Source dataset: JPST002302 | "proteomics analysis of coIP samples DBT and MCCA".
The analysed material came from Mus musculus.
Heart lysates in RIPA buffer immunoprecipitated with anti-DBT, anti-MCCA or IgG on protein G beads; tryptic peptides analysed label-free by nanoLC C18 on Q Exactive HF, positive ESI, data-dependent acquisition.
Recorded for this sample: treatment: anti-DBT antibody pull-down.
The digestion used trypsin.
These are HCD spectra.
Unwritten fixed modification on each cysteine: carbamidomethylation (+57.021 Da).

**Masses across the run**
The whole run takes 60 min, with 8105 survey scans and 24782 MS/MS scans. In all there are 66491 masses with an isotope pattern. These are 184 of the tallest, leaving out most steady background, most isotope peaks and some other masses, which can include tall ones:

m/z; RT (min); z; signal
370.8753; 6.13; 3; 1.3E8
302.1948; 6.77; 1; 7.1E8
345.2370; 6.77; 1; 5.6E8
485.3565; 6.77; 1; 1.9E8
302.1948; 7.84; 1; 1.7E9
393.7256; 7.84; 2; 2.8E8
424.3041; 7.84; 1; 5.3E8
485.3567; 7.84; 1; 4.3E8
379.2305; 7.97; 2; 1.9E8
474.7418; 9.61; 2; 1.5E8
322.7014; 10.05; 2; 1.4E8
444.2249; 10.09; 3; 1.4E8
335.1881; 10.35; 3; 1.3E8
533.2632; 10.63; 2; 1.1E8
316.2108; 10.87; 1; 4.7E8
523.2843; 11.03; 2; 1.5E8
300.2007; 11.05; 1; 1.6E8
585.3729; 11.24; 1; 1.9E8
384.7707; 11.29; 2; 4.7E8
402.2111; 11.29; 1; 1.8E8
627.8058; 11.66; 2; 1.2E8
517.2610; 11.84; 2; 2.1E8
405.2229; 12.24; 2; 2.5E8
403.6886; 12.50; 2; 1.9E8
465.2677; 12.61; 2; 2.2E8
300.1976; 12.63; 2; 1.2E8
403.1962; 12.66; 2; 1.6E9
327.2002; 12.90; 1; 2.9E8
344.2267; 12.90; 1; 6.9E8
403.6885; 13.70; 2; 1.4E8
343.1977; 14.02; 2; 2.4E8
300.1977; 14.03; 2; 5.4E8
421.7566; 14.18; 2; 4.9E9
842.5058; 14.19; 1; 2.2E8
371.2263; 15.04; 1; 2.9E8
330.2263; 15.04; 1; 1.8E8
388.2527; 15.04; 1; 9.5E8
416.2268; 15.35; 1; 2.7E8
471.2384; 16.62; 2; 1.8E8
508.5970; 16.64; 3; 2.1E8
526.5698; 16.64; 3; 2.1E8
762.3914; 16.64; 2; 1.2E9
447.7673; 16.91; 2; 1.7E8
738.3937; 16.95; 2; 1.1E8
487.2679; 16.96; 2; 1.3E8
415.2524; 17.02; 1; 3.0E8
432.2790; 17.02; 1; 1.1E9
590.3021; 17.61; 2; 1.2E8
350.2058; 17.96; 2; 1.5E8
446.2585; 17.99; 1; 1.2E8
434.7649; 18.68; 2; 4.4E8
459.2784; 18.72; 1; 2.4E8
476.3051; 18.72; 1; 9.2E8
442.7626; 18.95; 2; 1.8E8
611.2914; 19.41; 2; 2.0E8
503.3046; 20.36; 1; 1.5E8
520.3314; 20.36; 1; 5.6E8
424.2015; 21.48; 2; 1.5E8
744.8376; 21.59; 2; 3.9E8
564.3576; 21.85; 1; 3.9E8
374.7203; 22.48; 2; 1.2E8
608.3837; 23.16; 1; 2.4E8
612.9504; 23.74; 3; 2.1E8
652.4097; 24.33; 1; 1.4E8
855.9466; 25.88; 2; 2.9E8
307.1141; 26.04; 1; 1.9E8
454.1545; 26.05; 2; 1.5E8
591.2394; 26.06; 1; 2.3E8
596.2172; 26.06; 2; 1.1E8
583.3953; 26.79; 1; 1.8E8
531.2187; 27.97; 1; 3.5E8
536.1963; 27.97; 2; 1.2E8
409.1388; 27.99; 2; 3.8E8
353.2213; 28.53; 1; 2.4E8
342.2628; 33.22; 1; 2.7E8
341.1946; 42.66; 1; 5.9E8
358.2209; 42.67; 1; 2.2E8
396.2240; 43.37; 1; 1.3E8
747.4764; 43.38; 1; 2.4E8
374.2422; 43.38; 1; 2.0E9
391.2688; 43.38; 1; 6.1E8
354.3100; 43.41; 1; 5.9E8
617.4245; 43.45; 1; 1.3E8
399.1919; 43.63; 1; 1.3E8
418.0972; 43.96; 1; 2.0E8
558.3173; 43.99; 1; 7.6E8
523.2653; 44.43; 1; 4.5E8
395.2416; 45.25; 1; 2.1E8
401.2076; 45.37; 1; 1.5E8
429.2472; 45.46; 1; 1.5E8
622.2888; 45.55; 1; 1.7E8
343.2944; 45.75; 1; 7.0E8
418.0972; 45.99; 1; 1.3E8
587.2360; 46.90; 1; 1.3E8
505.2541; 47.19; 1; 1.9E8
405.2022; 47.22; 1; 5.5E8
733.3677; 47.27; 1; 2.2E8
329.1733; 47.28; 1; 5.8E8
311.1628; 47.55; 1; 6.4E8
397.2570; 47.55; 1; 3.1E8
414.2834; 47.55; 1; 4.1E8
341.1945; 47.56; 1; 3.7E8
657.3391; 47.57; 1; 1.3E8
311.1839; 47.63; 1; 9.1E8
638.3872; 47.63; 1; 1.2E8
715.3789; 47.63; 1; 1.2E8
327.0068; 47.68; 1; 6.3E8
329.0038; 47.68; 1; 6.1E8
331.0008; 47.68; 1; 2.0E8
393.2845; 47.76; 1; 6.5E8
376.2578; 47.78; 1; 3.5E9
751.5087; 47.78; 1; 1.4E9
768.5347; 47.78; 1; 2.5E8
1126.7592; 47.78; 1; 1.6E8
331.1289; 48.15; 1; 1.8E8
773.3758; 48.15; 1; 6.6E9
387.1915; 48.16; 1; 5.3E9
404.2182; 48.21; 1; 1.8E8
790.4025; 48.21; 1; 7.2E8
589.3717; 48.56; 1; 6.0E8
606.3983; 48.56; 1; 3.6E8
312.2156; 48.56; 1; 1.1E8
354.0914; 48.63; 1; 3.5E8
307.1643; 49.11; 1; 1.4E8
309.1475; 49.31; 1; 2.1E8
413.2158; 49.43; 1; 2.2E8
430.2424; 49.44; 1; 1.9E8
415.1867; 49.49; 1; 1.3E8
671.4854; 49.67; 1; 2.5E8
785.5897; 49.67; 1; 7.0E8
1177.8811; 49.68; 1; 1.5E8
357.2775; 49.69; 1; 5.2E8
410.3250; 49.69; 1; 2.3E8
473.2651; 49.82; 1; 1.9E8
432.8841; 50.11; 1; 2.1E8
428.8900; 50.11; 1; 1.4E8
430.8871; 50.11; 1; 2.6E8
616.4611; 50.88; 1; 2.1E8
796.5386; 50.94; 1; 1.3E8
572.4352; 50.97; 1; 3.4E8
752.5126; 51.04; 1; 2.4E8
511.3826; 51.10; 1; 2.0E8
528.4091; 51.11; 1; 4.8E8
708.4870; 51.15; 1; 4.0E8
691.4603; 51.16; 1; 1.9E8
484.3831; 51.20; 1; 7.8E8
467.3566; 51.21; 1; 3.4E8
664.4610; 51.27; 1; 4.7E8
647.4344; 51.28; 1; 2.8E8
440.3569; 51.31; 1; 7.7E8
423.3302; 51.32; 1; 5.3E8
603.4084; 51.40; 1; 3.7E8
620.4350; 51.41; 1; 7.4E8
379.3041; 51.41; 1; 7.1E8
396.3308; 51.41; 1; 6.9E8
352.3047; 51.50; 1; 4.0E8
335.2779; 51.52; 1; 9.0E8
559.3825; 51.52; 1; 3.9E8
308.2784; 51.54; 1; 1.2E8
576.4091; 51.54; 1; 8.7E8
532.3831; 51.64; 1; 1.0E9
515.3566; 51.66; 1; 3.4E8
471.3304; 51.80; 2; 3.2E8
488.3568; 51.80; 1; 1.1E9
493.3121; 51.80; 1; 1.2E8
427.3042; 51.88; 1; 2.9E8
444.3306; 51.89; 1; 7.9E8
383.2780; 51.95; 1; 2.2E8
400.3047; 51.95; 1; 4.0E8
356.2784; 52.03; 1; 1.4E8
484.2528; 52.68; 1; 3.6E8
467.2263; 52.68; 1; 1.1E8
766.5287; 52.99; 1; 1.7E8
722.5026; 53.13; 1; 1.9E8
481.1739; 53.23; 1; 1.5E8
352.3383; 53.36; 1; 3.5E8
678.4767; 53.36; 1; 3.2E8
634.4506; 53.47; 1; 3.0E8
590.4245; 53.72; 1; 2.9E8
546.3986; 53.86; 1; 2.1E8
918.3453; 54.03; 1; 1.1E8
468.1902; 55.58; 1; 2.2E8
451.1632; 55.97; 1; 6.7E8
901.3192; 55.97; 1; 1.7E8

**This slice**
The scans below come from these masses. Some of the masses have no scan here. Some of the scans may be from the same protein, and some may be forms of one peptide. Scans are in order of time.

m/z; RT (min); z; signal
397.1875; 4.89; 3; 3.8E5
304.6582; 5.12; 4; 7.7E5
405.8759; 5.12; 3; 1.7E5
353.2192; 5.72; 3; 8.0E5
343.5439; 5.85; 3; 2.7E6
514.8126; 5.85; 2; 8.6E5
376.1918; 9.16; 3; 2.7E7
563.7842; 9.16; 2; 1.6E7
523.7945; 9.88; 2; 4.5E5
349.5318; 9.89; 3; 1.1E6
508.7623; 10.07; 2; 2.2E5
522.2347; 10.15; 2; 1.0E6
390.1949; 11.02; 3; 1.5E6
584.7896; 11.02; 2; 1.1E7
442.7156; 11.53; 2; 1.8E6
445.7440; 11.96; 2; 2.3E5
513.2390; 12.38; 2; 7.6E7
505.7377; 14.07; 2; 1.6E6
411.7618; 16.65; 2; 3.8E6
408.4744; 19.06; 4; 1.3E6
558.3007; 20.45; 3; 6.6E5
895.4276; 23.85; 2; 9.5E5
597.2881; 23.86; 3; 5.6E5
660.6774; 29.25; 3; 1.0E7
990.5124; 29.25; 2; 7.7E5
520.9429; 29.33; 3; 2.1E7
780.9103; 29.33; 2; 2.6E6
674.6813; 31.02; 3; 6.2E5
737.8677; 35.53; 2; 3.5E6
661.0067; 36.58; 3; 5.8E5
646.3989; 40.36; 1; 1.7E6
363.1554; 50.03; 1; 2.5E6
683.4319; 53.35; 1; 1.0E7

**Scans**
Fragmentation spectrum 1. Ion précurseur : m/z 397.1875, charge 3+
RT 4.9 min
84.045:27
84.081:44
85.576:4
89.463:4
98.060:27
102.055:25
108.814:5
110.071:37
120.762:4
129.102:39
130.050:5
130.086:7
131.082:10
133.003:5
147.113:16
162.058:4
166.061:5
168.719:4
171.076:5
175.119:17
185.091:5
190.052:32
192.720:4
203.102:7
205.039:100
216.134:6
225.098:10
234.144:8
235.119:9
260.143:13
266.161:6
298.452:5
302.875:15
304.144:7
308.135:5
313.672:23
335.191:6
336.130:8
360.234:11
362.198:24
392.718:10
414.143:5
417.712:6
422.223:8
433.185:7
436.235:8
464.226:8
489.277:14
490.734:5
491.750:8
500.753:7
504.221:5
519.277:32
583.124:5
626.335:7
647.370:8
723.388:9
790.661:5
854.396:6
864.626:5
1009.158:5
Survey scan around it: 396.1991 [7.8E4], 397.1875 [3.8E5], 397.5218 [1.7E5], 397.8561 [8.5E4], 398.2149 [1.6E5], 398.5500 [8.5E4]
Likeliest peptide: [Acetyl]-M[Oxidation]ESHKPSTSK - confident
Assigned peaks:
84.045: imm. E-H2O
84.081: imm. K-NH3
102.055: imm. E
110.071: imm. H
129.102: y1-H2O
130.086: y1-NH3
147.113: y1
162.058: a1
190.052: b1
203.102: y4-NH3(2+)
216.134: y2-H2O
234.144: y2
260.143: y5(2+)
335.191: y3
392.718: y7(2+)
422.223: y4
436.235: y8(2+)
491.750: y9-H2O(2+)
500.753: y9(2+)
519.277: y5
647.370: y6

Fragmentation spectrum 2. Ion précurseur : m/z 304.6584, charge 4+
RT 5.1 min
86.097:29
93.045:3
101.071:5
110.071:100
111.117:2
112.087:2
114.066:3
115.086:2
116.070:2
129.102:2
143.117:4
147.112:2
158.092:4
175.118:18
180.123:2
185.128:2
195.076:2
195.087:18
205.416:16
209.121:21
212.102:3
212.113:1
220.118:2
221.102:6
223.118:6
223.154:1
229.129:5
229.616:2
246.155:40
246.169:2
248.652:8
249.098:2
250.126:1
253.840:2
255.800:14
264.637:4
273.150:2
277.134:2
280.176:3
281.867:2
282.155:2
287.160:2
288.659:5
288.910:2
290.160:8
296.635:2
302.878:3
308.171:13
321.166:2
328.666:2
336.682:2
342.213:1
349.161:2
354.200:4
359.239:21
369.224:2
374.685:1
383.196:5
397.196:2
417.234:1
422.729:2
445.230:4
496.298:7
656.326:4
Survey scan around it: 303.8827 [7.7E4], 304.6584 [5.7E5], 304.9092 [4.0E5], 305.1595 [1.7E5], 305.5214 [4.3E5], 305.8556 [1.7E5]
Likeliest peptide: HGIHM[Oxidation]QHIAR - confident
Assigned peaks:
86.097: imm. L/I
101.071: imm. Q
110.071: imm. H
112.087: imm. R-NH3
158.092: y1-NH3
175.118: y1
180.123: y3(2+)
185.128: internal IA
195.087: b2
223.118: b4(2+)
229.129: y2-NH3
246.155: y2
248.652: y4(2+)
280.176: a3
288.659: precursor-CH4SO(4+)
288.910: precursor-CH4SO(4+) isotope
290.160: b3-H2O
296.635: b5(2+)
308.171: b3
342.213: y3-NH3
359.239: y3
417.234: a4
445.230: b4
496.298: y4
656.326: b6-CH4SO

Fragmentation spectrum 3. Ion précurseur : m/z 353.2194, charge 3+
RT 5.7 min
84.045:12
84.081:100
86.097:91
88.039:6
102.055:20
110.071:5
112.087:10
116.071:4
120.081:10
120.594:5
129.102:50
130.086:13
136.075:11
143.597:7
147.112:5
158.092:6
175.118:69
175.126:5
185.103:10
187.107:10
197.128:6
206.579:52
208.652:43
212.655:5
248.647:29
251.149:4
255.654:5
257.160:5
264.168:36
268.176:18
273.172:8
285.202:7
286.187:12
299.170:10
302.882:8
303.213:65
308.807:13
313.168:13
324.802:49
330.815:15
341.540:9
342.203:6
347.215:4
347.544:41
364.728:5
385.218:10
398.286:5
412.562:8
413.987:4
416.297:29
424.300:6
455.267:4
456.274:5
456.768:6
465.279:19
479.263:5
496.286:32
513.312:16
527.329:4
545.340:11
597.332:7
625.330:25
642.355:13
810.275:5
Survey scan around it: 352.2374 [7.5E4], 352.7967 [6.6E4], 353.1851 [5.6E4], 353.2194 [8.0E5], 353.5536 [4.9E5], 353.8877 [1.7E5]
Likeliest peptide: KRLDELKR - confident
Assigned peaks:
84.045: imm. E-H2O
84.081: imm. K-NH3
86.097: imm. L/I
88.039: imm. D
102.055: imm. E
112.087: imm. R-NH3
143.597: y2-NH3(2+)
158.092: y1-NH3
175.118: y1
208.652: y3(2+)
248.647: b4-NH3(2+)
257.160: b4(2+)
264.168: y4-H2O(2+)
268.176: b2-NH3
273.172: y4(2+)
285.202: b2
286.187: y2-NH3
303.213: y2
313.168: b5-NH3(2+)
347.215: precursor-H2O(3+)
347.544: precursor-NH3(3+)
385.218: internal RLD
398.286: b3
416.297: y3
456.274: y7-H2O(2+)
456.768: y7-NH3(2+)
465.279: y7(2+)
496.286: b4-NH3
513.312: b4
527.329: y4-H2O
545.340: y4
625.330: b5-NH3
642.355: b5

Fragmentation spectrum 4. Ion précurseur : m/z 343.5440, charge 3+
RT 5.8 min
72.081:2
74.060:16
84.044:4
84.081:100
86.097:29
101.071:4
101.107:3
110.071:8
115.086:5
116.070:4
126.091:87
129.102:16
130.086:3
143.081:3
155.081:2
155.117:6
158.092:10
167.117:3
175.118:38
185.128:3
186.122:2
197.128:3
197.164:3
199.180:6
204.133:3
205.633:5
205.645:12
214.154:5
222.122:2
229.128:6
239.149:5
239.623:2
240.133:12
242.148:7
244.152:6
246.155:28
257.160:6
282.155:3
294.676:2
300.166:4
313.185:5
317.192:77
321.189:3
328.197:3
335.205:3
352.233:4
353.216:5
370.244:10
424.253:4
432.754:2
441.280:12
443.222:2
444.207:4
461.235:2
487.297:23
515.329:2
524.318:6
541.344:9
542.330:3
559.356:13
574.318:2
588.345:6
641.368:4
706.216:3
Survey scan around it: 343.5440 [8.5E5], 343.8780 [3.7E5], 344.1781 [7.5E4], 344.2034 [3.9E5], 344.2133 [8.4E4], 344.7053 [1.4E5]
Likeliest peptide: KQLATK[Acetyl]AAR - confident
Assigned peaks:
74.060: imm. T
84.044: imm. Q-NH3
84.081: imm. K-NH3
86.097: imm. L/I
101.071: imm. Q
101.107: a1
115.086: internal AA-CO
126.091: imm. K(ac)-NH3
143.081: internal AA
158.092: y1-NH3
175.118: y1
185.128: internal LA
214.154: internal QL-CO
229.128: y2-NH3
239.149: b2-H2O
240.133: b2-NH3
242.148: internal QL
244.152: y4(2+)
246.155: y2
257.160: b2
294.676: y5(2+)
300.166: y3-NH3
313.185: internal QLA
317.192: y3
321.189: y6-H2O(2+)
352.233: b3-H2O
353.216: b3-NH3
370.244: b3
424.253: b4-NH3
441.280: b4
487.297: y4
524.318: b5-H2O
542.330: b5
588.345: y5
641.368: y6-H2O

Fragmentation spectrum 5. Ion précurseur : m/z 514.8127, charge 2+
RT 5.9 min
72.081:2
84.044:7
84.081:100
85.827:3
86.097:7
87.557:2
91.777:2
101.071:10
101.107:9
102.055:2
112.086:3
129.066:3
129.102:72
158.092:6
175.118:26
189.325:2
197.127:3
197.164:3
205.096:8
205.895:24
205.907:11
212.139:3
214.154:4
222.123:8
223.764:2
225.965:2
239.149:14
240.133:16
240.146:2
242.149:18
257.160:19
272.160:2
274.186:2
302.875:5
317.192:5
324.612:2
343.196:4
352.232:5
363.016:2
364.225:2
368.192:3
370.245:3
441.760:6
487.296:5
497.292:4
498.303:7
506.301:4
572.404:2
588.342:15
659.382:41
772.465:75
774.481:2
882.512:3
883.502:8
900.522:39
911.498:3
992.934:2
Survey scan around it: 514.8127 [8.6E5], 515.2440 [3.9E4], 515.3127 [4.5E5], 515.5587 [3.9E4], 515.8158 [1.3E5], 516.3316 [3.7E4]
The same neutral mass as scan 4, at another charge and at about the same time. Recurring here: that scan's b2, b3, y1, y3, y4 and y5.
Likeliest peptide: KQLATK[Acetyl]AAR - confident
Assigned peaks:
84.044: imm. Q-NH3
84.081: imm. K-NH3
86.097: imm. L/I
101.071: imm. Q
101.107: a1
112.086: imm. R-NH3
158.092: y1-NH3
175.118: y1
212.139: b4-H2O(2+)
214.154: internal QL-CO
239.149: b2-H2O
240.133: b2-NH3
242.149: internal QL
257.160: b2
272.160: internal TK[Acetyl]
317.192: y3
343.196: internal ATK[Acetyl]
352.232: b3-H2O
370.245: b3
441.760: y8-H2O(2+)
487.296: y4
506.301: precursor-NH3(2+)
588.342: y5
659.382: y6
772.465: y7
882.512: y8-H2O
883.502: y8-NH3
900.522: y8

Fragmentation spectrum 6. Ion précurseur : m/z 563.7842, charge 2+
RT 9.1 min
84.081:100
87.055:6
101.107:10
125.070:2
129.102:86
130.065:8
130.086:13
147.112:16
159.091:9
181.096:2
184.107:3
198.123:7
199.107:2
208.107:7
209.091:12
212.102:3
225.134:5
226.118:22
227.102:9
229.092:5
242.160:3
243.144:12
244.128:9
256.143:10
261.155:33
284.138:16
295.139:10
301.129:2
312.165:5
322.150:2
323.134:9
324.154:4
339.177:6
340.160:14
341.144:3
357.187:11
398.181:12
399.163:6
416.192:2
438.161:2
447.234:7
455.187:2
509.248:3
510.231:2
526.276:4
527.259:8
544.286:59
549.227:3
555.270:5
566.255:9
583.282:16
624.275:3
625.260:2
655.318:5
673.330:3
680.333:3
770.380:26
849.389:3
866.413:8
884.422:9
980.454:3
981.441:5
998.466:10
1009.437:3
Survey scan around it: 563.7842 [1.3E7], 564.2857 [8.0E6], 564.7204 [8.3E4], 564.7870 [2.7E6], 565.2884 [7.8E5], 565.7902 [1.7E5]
Likeliest peptide: KNNPEPWNK - confident
Assigned peaks:
84.081: imm. K-NH3
87.055: imm. N
101.107: a1
129.102: y1-H2O
130.086: y1-NH3
147.112: y1
159.091: imm. W
184.107: internal NP-CO
199.107: internal PE-CO
209.091: internal PE-H2O
212.102: internal NP
225.134: b2-H2O
226.118: b2-NH3
227.102: internal PE
229.092: internal NN
243.144: b2
244.128: y2-NH3
256.143: internal PW-CO
261.155: y2
284.138: internal PW
301.129: internal WN
323.134: internal NPE-H2O
324.154: internal PEP
339.177: b3-H2O
340.160: b3-NH3
341.144: internal NPE
357.187: b3
398.181: internal PWN
447.234: y3
455.187: internal NNPE
510.231: internal PEPW
526.276: y4-H2O
527.259: y4-NH3
544.286: y4
555.270: precursor-NH3(2+)
566.255: b5-NH3
583.282: b5
624.275: internal PEPWN
655.318: y5-H2O
673.330: y5
680.333: b6
770.380: y6
849.389: b7-NH3
866.413: b7
884.422: y7
980.454: b8
981.441: y8-NH3
998.466: y8

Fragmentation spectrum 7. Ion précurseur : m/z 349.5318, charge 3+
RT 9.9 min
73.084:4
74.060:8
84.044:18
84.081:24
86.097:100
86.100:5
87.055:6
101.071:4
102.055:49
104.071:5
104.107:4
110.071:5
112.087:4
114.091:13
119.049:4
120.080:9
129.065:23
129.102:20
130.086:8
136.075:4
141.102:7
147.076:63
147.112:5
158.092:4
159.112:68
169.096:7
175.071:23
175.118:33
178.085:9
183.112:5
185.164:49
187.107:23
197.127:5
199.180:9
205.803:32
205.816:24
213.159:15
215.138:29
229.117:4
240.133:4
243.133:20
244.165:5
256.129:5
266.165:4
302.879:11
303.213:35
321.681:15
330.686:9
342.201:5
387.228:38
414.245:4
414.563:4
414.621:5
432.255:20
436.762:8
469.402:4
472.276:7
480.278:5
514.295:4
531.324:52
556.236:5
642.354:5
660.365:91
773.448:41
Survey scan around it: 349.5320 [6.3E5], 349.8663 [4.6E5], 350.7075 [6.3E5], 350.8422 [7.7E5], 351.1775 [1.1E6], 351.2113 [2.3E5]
Likeliest peptide: SSVLEVEKR - confident
Assigned peaks:
84.044: imm. E-H2O
84.081: imm. K-NH3
86.097: imm. L/I
102.055: imm. E
112.087: imm. R-NH3
147.076: a2
158.092: y1-NH3
159.112: internal SV-CO
169.096: internal SV-H2O
175.071: b2
175.118: y1
185.164: internal VL-CO
187.107: internal SV
213.159: internal VL
215.138: internal LE-CO
229.117: internal EV
243.133: internal LE
256.129: b3-H2O
266.165: y4(2+)
303.213: y2
321.681: y5-H2O(2+)
330.686: y5(2+)
342.201: internal VLE
414.245: y3-H2O
432.255: y3
436.762: y7(2+)
480.278: y8(2+)
514.295: y4-NH3
531.324: y4
642.354: y5-H2O
660.365: y5
773.448: y6

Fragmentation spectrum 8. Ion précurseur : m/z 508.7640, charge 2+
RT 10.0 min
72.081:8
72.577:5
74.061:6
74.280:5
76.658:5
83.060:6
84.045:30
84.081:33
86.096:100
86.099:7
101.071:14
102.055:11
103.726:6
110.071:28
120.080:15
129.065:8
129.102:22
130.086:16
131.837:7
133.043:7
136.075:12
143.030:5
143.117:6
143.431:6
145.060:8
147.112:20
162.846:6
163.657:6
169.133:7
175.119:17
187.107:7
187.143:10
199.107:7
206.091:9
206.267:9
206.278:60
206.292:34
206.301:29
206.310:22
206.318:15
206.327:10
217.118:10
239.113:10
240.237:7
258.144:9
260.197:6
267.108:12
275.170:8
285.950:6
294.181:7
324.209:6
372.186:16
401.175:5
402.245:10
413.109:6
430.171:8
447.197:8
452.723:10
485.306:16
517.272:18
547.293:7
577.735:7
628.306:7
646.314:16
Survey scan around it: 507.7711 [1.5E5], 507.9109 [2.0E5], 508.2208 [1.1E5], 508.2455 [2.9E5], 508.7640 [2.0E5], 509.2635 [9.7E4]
Likeliest peptide: SGINCPIQK - likely
Assigned peaks:
84.045: imm. Q-NH3
84.081: imm. K-NH3
86.096: imm. L/I
101.071: imm. Q
129.102: y1-H2O
130.086: y1-NH3
133.043: imm. C(cam)
145.060: b2
147.112: y1
258.144: b3
275.170: y2
372.186: b4
485.306: y4
628.306: y5-NH3

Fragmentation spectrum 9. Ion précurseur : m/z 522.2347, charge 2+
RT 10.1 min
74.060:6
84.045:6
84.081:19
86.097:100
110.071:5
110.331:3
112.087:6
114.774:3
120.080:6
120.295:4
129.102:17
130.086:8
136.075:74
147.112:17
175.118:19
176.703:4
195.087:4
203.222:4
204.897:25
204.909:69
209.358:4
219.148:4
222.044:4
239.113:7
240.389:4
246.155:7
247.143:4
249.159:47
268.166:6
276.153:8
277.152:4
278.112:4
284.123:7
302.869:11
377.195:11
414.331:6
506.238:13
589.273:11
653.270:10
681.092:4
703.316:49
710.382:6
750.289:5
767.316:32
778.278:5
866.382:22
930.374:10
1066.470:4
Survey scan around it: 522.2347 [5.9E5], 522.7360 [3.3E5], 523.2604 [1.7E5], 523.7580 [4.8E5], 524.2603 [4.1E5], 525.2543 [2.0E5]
Likeliest peptide: IYNM[Oxidation]EMAR - confident
Assigned peaks:
84.045: imm. E-H2O
86.097: imm. L/I
112.087: imm. R-NH3
136.075: imm. Y
175.118: y1
246.155: y2
249.159: a2
277.152: b2
278.112: internal YN
377.195: y3
506.238: y4
589.273: y5-CH4SO
653.270: y5
703.316: y6-CH4SO
750.289: y6-NH3
767.316: y6
866.382: y7-CH4SO
930.374: y7

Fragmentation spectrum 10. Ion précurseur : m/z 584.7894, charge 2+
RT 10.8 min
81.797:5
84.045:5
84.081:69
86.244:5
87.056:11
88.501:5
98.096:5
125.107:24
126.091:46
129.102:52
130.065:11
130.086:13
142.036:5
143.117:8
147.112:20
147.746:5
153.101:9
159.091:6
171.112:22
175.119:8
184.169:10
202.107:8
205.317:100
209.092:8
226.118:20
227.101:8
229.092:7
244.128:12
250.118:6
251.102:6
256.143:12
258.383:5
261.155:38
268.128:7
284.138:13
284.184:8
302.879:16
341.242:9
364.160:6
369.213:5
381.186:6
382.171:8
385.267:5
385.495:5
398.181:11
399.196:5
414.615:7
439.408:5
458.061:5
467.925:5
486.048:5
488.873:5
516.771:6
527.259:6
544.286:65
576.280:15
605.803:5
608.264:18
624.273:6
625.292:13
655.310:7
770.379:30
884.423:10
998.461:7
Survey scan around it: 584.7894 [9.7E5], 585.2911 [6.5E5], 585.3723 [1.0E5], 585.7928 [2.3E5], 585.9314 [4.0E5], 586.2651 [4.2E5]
Compared with scan 6, this peptide measures about 42.01 Da heavier. Shared peaks include that scan's y1, y2, y4, y6, y7 and y8. Shifted by that mass: that scan's b3 to 399.196, b5 to 625.292.
Likeliest peptide: [Acetyl]-KNNPEPWNK - confident
Assigned peaks:
84.045: imm. E-H2O
84.081: imm. K-NH3
87.056: imm. N
129.102: y1-H2O
130.086: y1-NH3
143.117: a1
147.112: y1
159.091: imm. W
171.112: b1
244.128: y2-NH3
261.155: y2
268.128: b2-NH3
381.186: b3-H2O
382.171: b3-NH3
398.181: internal PWN
399.196: b3
527.259: y4-NH3
544.286: y4
576.280: precursor-NH3(2+)
608.264: b5-NH3
624.273: internal PEPWN
625.292: b5
770.379: y6
884.423: y7
998.461: y8

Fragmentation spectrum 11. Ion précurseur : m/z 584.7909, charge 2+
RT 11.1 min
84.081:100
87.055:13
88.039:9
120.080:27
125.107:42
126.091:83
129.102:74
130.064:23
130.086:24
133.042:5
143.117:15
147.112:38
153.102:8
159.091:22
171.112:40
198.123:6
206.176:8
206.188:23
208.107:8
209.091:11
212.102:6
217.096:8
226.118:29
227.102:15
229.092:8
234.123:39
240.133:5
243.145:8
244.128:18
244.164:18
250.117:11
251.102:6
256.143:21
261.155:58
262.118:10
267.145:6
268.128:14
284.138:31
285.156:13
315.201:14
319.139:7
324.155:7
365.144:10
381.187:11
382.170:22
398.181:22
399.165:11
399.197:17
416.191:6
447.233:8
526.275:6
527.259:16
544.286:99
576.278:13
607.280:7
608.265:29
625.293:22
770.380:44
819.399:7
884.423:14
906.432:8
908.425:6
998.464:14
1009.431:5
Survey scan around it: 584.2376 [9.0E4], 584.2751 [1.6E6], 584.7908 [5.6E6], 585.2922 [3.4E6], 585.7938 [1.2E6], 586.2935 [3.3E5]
The same precursor as scan 10 and at about the same time. Shared peaks include scan 10's b3, b5, y1, y2, y4, y6, y7 and y8.
Likeliest peptide: [Acetyl]-KNNPEPWNK - confident
Assigned peaks:
84.081: imm. K-NH3
87.055: imm. N
129.102: y1-H2O
130.086: y1-NH3
143.117: a1
147.112: y1
159.091: imm. W
171.112: b1
209.091: internal PE-H2O
212.102: internal NP
227.102: internal PE
229.092: internal NN
243.145: y2-H2O
244.128: y2-NH3
256.143: internal PW-CO
261.155: y2
267.145: b2-H2O
268.128: b2-NH3
284.138: internal PW
285.156: b2
324.155: internal PEP
381.187: b3-H2O
382.170: b3-NH3
398.181: internal PWN
399.197: b3
447.233: y3
526.275: y4-H2O
527.259: y4-NH3
544.286: y4
576.278: precursor-NH3(2+)
607.280: b5-H2O
608.265: b5-NH3
625.293: b5
770.380: y6
884.423: y7
908.425: b7
998.464: y8

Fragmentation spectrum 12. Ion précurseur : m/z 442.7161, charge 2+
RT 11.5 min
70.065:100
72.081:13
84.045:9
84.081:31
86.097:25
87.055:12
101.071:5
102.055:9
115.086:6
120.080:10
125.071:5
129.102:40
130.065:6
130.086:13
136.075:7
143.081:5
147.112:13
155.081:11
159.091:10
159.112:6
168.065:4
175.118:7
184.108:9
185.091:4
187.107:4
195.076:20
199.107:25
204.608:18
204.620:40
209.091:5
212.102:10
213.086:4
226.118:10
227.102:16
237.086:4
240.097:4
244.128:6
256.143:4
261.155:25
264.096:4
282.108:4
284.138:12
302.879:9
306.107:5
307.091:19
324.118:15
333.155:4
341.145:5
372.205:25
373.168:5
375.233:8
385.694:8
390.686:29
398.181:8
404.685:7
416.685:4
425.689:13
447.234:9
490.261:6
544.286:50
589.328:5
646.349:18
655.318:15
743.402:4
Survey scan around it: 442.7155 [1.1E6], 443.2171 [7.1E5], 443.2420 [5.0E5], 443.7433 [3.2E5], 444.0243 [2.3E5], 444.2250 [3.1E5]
Compared with scan 6, this peptide measures about 242.14 Da lighter. Shared peaks include that scan's y1, y2, y3 and y4. Moved by the same mass: scan 6's b5 to 341.145 (b3 here).
Likeliest peptide: NPEPWNK - confident
Assigned peaks:
70.065: imm. P
84.045: imm. E-H2O
84.081: imm. K-NH3
87.055: a1
102.055: imm. E
129.102: y1-H2O
130.086: y1-NH3
147.112: y1
159.091: imm. W
184.108: a2
195.076: b2-NH3
212.102: b2
244.128: y2-NH3
261.155: y2
324.118: b3-NH3
341.145: b3
385.694: y6(2+)
398.181: internal PWN
447.234: y3
544.286: y4
655.318: y5-H2O

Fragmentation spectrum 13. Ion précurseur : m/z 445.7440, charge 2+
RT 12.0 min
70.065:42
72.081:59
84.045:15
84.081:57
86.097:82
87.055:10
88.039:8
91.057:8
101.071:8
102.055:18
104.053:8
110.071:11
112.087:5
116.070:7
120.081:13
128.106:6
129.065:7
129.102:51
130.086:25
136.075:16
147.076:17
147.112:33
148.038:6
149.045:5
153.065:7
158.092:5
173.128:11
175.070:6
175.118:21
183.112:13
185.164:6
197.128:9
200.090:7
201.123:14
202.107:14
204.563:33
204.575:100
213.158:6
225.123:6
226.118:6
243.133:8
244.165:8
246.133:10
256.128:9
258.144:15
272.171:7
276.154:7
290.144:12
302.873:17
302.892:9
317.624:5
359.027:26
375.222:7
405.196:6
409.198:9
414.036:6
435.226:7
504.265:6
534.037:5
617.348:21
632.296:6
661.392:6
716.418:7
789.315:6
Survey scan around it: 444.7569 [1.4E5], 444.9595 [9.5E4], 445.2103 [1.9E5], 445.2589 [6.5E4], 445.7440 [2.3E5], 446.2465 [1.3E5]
Relative to scan 7, this peptide measures about 156.10 Da lighter. Shared peaks include scan 7's b2. Moved by the same mass: scan 7's y2 to 147.112 (y1 here), y3 to 276.154 (y2 here), y4 to 375.222 (y3 here), y5 to 504.265 (y4 here), y6 to 617.348 (y5 here).
Likeliest peptide: SSVLEVEK - confident
Assigned peaks:
72.081: imm. V
84.045: imm. E-H2O
84.081: imm. K-NH3
86.097: imm. L/I
102.055: imm. E
129.102: y1-H2O
130.086: y1-NH3
147.076: a2
147.112: y1
175.070: b2
256.128: b3-H2O
258.144: y2-H2O
276.154: y2
375.222: y3
504.265: y4
617.348: y5
716.418: y6

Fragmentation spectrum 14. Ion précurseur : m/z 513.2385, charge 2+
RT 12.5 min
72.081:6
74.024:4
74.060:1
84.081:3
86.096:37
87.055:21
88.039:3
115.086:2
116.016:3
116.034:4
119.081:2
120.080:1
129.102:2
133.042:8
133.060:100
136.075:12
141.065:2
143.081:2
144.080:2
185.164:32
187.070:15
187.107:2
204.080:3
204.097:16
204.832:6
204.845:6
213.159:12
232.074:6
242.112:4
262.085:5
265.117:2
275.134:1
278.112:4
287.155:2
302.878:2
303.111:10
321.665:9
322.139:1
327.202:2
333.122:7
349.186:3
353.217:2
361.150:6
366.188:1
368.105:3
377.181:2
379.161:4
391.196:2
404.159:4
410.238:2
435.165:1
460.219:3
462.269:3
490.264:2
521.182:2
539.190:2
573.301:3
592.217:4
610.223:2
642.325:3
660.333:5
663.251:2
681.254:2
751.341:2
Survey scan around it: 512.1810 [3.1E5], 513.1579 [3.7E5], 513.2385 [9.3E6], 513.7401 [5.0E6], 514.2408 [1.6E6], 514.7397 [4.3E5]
Likeliest peptide: unidentified

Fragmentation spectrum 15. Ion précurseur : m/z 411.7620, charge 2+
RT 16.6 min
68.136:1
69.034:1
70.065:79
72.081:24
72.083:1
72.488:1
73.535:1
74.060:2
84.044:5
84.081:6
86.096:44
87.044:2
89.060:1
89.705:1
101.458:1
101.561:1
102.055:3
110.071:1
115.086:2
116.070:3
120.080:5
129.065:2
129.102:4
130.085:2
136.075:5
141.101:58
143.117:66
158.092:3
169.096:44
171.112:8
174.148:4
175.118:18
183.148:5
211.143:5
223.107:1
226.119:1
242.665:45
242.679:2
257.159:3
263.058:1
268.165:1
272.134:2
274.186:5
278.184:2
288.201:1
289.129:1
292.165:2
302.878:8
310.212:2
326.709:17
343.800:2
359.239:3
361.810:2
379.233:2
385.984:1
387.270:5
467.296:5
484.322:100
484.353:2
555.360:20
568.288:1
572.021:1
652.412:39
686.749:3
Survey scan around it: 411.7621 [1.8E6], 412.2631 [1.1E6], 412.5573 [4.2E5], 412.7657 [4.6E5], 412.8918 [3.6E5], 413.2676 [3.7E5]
Likeliest peptide: K[Acetyl]PAVPLR - unlikely; alternatively K[Acetyl]PAPVLR - unlikely; alternatively [Acetyl]-KPAVPLR - unlikely
Assigned peaks (first sequence):
70.065: imm. P
72.081: imm. V
86.096: imm. L/I
141.101: internal PA-CO
143.117: a1
158.092: y1-NH3
169.096: internal PA
171.112: internal AV
175.118: y1
183.148: internal PL-CO
211.143: internal PL
242.665: y4(2+)
268.165: b2
278.184: y5(2+)
288.201: y2
310.212: internal VPL
326.709: y6(2+)
467.296: y4-NH3
484.322: y4
555.360: y5
652.412: y6

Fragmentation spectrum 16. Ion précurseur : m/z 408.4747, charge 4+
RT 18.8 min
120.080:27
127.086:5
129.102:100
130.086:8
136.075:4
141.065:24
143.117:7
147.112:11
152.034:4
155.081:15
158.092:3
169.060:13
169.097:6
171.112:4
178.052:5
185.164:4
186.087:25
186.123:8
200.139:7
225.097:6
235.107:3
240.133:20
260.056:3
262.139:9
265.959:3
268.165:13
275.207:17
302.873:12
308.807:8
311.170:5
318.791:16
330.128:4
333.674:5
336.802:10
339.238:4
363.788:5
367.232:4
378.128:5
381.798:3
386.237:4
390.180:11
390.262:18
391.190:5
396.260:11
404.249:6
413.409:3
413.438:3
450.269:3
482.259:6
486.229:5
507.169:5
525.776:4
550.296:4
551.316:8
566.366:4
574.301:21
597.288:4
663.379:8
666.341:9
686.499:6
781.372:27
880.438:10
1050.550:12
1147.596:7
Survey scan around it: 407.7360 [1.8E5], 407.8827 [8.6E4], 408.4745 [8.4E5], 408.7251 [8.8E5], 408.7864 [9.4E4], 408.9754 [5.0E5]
Likeliest peptide: ANVAKPGLVDDFEKK - confident
Assigned peaks:
120.080: imm. F
129.102: y1-H2O
130.086: y1-NH3
147.112: y1
158.092: a2
169.060: b2-NH3
186.087: b2
268.165: internal PGL
275.207: y2
311.170: b7-NH3(2+)
330.128: internal VDD
333.674: y5(2+)
367.232: internal PGLV
378.128: internal DDF
386.237: y3-H2O
391.190: y6(2+)
396.260: internal VAKP
404.249: y3
482.259: internal PGLVD
507.169: internal DDFE
525.776: y9(2+)
551.316: y4
574.301: y10(2+)
597.288: internal PGLVDD
666.341: y5
781.372: y6
880.438: y7
1050.550: y9
1147.596: y10

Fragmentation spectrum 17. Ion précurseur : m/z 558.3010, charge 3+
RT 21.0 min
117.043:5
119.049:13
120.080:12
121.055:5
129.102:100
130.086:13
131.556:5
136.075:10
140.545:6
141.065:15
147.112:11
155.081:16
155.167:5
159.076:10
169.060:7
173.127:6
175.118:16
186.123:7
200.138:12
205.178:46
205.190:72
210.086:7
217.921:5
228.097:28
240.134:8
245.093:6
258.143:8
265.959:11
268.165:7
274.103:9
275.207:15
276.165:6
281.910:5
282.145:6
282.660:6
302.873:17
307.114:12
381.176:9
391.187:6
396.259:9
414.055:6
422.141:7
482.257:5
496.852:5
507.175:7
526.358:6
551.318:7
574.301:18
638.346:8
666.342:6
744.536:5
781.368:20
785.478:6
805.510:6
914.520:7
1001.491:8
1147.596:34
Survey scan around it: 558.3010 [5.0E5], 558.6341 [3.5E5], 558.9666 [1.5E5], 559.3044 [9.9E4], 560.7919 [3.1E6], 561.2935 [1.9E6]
Against scan 16, this peptide measures about 42.01 Da heavier. Recurring here: that scan's y1, y2, y4, y5, y6, y6(2+), y10 and y10(2+). Shifted by that mass: scan 16's b2 to 228.097.
Likeliest peptide: [Acetyl]-ANVAKPGLVDDFEKK - probable
Assigned peaks:
120.080: imm. F
129.102: y1-H2O
130.086: y1-NH3
147.112: y1
210.086: b2-H2O
228.097: b2
268.165: internal PGL
275.207: y2
276.165: y4(2+)
381.176: b4-NH3
391.187: y6(2+)
396.259: internal VAKP
482.257: internal PGLVD
551.318: y4
574.301: y10(2+)
638.346: y11(2+)
666.342: y5
781.368: y6
1147.596: y10

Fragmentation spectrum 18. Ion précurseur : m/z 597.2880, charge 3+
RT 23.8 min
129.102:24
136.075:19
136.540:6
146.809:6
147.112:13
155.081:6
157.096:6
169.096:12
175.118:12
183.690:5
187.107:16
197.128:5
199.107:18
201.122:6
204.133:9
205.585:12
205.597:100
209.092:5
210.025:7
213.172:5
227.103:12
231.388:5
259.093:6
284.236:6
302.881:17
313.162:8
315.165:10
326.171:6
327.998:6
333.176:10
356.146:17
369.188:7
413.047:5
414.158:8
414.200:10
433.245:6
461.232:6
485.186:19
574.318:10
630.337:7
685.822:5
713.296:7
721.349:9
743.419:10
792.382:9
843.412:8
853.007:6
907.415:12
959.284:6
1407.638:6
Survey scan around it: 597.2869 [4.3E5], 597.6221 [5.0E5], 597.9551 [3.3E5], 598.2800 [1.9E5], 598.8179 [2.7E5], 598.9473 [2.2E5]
Likeliest peptide: VSVPEEELDAM[Oxidation]LQEGK - confident
Assigned peaks:
129.102: y1-H2O
147.112: y1
169.096: b2-H2O
187.107: b2
204.133: y2
315.165: y3-H2O
326.171: internal VPE
333.176: y3
356.146: internal PEE
461.232: y4
485.186: internal PEEE
574.318: y5
713.296: internal PEEELD
721.349: y6
792.382: y7
843.412: y8-CH4SO
907.415: y8
1407.638: y12

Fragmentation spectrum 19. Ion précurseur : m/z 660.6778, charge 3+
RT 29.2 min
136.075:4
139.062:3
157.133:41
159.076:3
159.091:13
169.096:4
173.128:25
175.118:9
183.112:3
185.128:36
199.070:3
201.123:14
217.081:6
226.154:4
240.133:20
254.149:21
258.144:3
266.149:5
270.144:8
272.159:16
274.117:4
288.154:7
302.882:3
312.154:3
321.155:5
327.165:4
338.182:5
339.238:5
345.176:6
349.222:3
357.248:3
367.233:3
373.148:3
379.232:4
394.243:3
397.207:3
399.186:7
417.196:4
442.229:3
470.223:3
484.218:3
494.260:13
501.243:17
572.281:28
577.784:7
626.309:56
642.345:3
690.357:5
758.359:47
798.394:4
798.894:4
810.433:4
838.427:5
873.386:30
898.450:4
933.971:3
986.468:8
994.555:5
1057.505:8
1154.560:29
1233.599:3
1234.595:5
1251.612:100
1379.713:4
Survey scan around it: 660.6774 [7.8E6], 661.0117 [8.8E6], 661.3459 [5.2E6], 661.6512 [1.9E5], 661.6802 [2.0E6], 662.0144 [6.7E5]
Likeliest peptide: LASLSEKPPAIDWAYYR - confident
Assigned peaks:
136.075: imm. Y
157.133: a2
159.076: internal AS
159.091: imm. W
169.096: internal PA
173.128: internal SL-CO
175.118: y1
183.112: internal SL-H2O
185.128: b2
199.070: internal SE-H2O
201.123: internal SL
217.081: internal SE
226.154: internal KP
240.133: internal EK-H2O
254.149: b3-H2O
258.144: internal EK
266.149: internal PPA
270.144: internal SLS-H2O
272.159: b3
288.154: internal SLS
321.155: y2-NH3
327.165: internal SEK-H2O
338.182: y2
345.176: internal SEK
367.233: b4-H2O
373.148: internal DWA
379.232: internal PPAI
394.243: internal KPPA
397.207: internal PAID
417.196: internal SLSE
442.229: internal SEKP
484.218: y3-NH3
494.260: internal PPAID
501.243: y3
572.281: y4
577.784: y9(2+)
626.309: y10(2+)
690.357: y11(2+)
758.359: y5
798.394: y13(2+)
798.894: y13(2+) isotope
873.386: y6
898.450: y15(2+)
933.971: y16(2+)
986.468: y7
994.555: b10
1057.505: y8
1154.560: y9
1233.599: y10-H2O
1234.595: y10-NH3
1251.612: y10
1379.713: y11

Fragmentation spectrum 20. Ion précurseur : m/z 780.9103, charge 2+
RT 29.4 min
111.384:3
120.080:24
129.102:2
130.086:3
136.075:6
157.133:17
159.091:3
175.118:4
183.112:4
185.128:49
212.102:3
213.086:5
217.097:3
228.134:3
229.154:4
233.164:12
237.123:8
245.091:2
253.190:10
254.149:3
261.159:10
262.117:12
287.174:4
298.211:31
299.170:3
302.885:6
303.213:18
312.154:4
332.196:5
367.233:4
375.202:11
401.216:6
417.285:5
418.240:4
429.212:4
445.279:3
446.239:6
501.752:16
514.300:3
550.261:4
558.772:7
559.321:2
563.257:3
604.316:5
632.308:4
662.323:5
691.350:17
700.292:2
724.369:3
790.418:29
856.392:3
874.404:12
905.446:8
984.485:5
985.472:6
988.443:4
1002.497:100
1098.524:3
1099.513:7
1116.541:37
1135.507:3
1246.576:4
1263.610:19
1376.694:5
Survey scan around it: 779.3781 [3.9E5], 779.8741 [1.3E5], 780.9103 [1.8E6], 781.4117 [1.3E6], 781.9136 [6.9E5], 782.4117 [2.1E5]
Likeliest peptide: LALFNPDVSWDRK - confident
Assigned peaks:
120.080: imm. F
129.102: y1-H2O
130.086: y1-NH3
157.133: a2
159.091: imm. W
185.128: b2
212.102: internal NP
213.086: internal PD
233.164: internal LF-CO
261.159: internal LF
262.117: internal FN
298.211: b3
303.213: y2
312.154: internal PDV
332.196: internal ALF
375.202: internal LFN
401.216: y3-NH3
417.285: a4
418.240: y3
445.279: b4
446.239: internal ALFN
501.752: y8(2+)
550.261: y9-NH3(2+)
558.772: y9(2+)
559.321: b5
604.316: y4
632.308: y10(2+)
691.350: y5
700.292: internal PDVSWD
724.369: y12(2+)
790.418: y6
905.446: y7
984.485: y8-H2O
985.472: y8-NH3
1002.497: y8
1098.524: y9-H2O
1099.513: y9-NH3
1116.541: y9
1246.576: y10-NH3
1263.610: y10
1376.694: y11

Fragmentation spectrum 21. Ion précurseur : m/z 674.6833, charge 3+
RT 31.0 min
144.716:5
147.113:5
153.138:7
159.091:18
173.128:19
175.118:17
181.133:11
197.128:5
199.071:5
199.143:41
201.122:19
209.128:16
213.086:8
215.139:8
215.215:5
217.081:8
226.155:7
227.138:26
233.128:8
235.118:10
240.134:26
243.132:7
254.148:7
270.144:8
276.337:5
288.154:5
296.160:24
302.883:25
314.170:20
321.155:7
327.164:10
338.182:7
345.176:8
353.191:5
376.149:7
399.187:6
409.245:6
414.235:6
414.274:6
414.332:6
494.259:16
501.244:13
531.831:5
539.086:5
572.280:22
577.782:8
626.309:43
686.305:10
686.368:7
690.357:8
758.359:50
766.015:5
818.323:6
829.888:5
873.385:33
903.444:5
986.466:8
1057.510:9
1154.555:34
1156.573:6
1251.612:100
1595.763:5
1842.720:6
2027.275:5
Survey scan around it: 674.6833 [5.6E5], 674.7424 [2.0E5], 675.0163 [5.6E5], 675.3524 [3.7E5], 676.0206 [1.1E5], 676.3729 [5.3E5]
Against scan 19, this peptide measures about 42.02 Da heavier. Shared peaks include scan 19's y6, y7, y8, y9, y9(2+), y10, y10(2+) and y11(2+). Moved by the same mass: that scan's b2 to 227.138, b3 to 314.170.
Likeliest peptide: [Acetyl]-LASLSEKPPAIDWAYYR - confident
Assigned peaks:
159.091: imm. W
173.128: internal SL-CO
175.118: y1
199.071: internal SE-H2O
199.143: a2
201.122: internal SL
209.128: b2-H2O
217.081: internal SE
226.155: internal KP
227.138: b2
270.144: internal SLS-H2O
288.154: internal SLS
296.160: b3-H2O
314.170: b3
321.155: y2-NH3
327.164: internal SEK-H2O
338.182: y2
345.176: internal SEK
409.245: b4-H2O
494.259: internal PPAID
501.244: y3
572.280: y4
577.782: y9(2+)
626.309: y10(2+)
690.357: y11(2+)
758.359: y5
873.385: y6
986.466: y7
1057.510: y8
1154.555: y9
1251.612: y10

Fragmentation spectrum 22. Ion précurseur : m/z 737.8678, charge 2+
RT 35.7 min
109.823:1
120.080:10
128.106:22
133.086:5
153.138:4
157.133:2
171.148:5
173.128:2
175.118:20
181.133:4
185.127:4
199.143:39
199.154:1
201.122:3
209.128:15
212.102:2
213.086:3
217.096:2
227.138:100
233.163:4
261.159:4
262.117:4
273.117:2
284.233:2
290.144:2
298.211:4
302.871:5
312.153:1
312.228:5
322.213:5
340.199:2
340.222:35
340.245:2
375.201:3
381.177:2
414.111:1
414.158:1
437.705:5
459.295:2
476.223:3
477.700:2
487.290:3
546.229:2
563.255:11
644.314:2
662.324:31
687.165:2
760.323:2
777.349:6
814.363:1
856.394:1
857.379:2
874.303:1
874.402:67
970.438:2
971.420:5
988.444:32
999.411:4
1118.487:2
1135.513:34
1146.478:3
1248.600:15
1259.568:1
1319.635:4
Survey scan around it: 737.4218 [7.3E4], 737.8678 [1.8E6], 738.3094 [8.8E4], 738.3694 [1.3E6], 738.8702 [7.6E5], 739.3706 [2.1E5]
Likeliest peptide: [Acetyl]-LALFNPDVSWDR - probable
Assigned peaks:
120.080: imm. F
128.106: a1
157.133: internal AL-CO
175.118: y1
185.127: internal AL
199.143: a2
209.128: b2-H2O
212.102: internal NP
213.086: internal PD
227.138: b2
233.163: internal LF-CO
261.159: internal LF
262.117: internal FN
273.117: y2-NH3
290.144: y2
312.153: internal PDV
312.228: a3
322.213: b3-H2O
340.222: b3
375.201: internal LFN
437.705: y7(2+)
459.295: a4
476.223: y3
487.290: b4
546.229: y4-NH3
563.255: y4
644.314: y5-H2O
662.324: y5
760.323: y6-NH3
777.349: y6
856.394: y7-H2O
857.379: y7-NH3
874.402: y7
970.438: y8-H2O
971.420: y8-NH3
988.444: y8
1118.487: y9-NH3
1135.513: y9
1248.600: y10
1319.635: y11

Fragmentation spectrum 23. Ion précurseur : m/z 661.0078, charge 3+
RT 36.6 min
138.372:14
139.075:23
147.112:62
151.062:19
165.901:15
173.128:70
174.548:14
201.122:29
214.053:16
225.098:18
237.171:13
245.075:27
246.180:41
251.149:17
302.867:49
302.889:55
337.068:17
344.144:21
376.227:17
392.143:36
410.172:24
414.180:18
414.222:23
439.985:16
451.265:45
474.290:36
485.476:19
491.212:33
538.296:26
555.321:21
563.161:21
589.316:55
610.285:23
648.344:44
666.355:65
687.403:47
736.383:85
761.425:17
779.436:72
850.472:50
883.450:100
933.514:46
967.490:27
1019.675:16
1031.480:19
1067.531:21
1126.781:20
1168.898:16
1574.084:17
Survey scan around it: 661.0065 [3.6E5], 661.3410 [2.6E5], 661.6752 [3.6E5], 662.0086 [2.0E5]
Likeliest peptide: SLLHSQLATM[Oxidation]FFDEVVK - confident
Assigned peaks:
147.112: y1
173.128: y3(2+)
201.122: b2
225.098: internal HS
245.075: internal DE
246.180: y2
251.149: internal LH
344.144: internal DEV
392.143: internal FDE
410.172: internal FFD
451.265: b4
474.290: y4
491.212: internal FDEV
538.296: b5
589.316: y5
648.344: b6-H2O
666.355: b6
736.383: y6
761.425: b7-H2O
779.436: b7
850.472: b8
883.450: y7
933.514: b9-H2O
1067.531: y9-CH4SO

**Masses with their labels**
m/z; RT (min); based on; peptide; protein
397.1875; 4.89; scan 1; [Acetyl]-M[Oxidation]ESHKPSTSK; Tmem126a
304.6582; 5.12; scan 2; HGIHM[Oxidation]QHIAR; Acp1
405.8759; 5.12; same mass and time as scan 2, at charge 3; HGIHM[Oxidation]QHIAR; Acp1
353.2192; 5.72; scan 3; KRLDELKR; Atp5me
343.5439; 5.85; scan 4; KQLATK[Acetyl]AAR; H3-3a (or a close relative)
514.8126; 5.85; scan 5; KQLATK[Acetyl]AAR; H3-3a (or a close relative)
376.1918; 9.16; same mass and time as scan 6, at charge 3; KNNPEPWNK; Ndufa4
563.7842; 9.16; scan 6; KNNPEPWNK; Ndufa4
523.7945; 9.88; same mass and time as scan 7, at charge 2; SSVLEVEKR; Ppp1r12b
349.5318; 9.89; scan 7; SSVLEVEKR; Ppp1r12b
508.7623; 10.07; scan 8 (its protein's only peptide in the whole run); SGINCPIQK (uncertain); Npc2, if the peptide is right (rests on one peptide)
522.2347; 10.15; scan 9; IYNM[Oxidation]EMAR; Mrps21
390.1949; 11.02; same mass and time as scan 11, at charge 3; [Acetyl]-KNNPEPWNK; Ndufa4
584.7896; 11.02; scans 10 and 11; [Acetyl]-KNNPEPWNK; Ndufa4
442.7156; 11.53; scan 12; NPEPWNK; Ndufa4
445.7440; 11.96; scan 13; SSVLEVEK; Ppp1r12b
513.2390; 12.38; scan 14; unassigned; -
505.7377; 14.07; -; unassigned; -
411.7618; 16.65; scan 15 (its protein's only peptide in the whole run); K[Acetyl]PAVPLR (only a guess); Enkur, if the peptide is right (rests on one peptide)
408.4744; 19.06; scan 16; ANVAKPGLVDDFEKK; Atp5pd
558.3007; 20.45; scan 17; [Acetyl]-ANVAKPGLVDDFEKK; Atp5pd
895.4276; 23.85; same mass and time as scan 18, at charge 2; VSVPEEELDAM[Oxidation]LQEGK; Myl7
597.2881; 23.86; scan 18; VSVPEEELDAM[Oxidation]LQEGK; Myl7
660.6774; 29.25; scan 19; LASLSEKPPAIDWAYYR; Atp5pd
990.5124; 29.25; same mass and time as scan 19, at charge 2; LASLSEKPPAIDWAYYR; Atp5pd
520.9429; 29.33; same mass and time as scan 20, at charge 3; LALFNPDVSWDRK; Ndufa4
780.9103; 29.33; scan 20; LALFNPDVSWDRK; Ndufa4
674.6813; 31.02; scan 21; [Acetyl]-LASLSEKPPAIDWAYYR; Atp5pd
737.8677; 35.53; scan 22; [Acetyl]-LALFNPDVSWDR; Ndufa4
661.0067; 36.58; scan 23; SLLHSQLATM[Oxidation]FFDEVVK; Coq10a
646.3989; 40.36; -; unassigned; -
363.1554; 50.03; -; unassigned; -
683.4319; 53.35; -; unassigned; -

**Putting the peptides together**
- Scans 6, 10, 11, 12, 20 and 22: 4 peptides of Cytochrome c oxidase subunit NDUFA4 (Ndufa4, Q62425). These scans cover residues 36-56 of its 82 residues.
- Scans 7 and 13: 2 peptides of Protein phosphatase 1 regulatory subunit 12B (Ppp1r12b, Q8BG95). These scans cover residues 923-931 of its 976 residues.
- Scans 16, 17, 19 and 21: 2 peptides of ATP synthase peripheral stalk subunit d, mitochondrial (Atp5pd, Q9DCX2). These scans cover residues 42-73 of its 161 residues.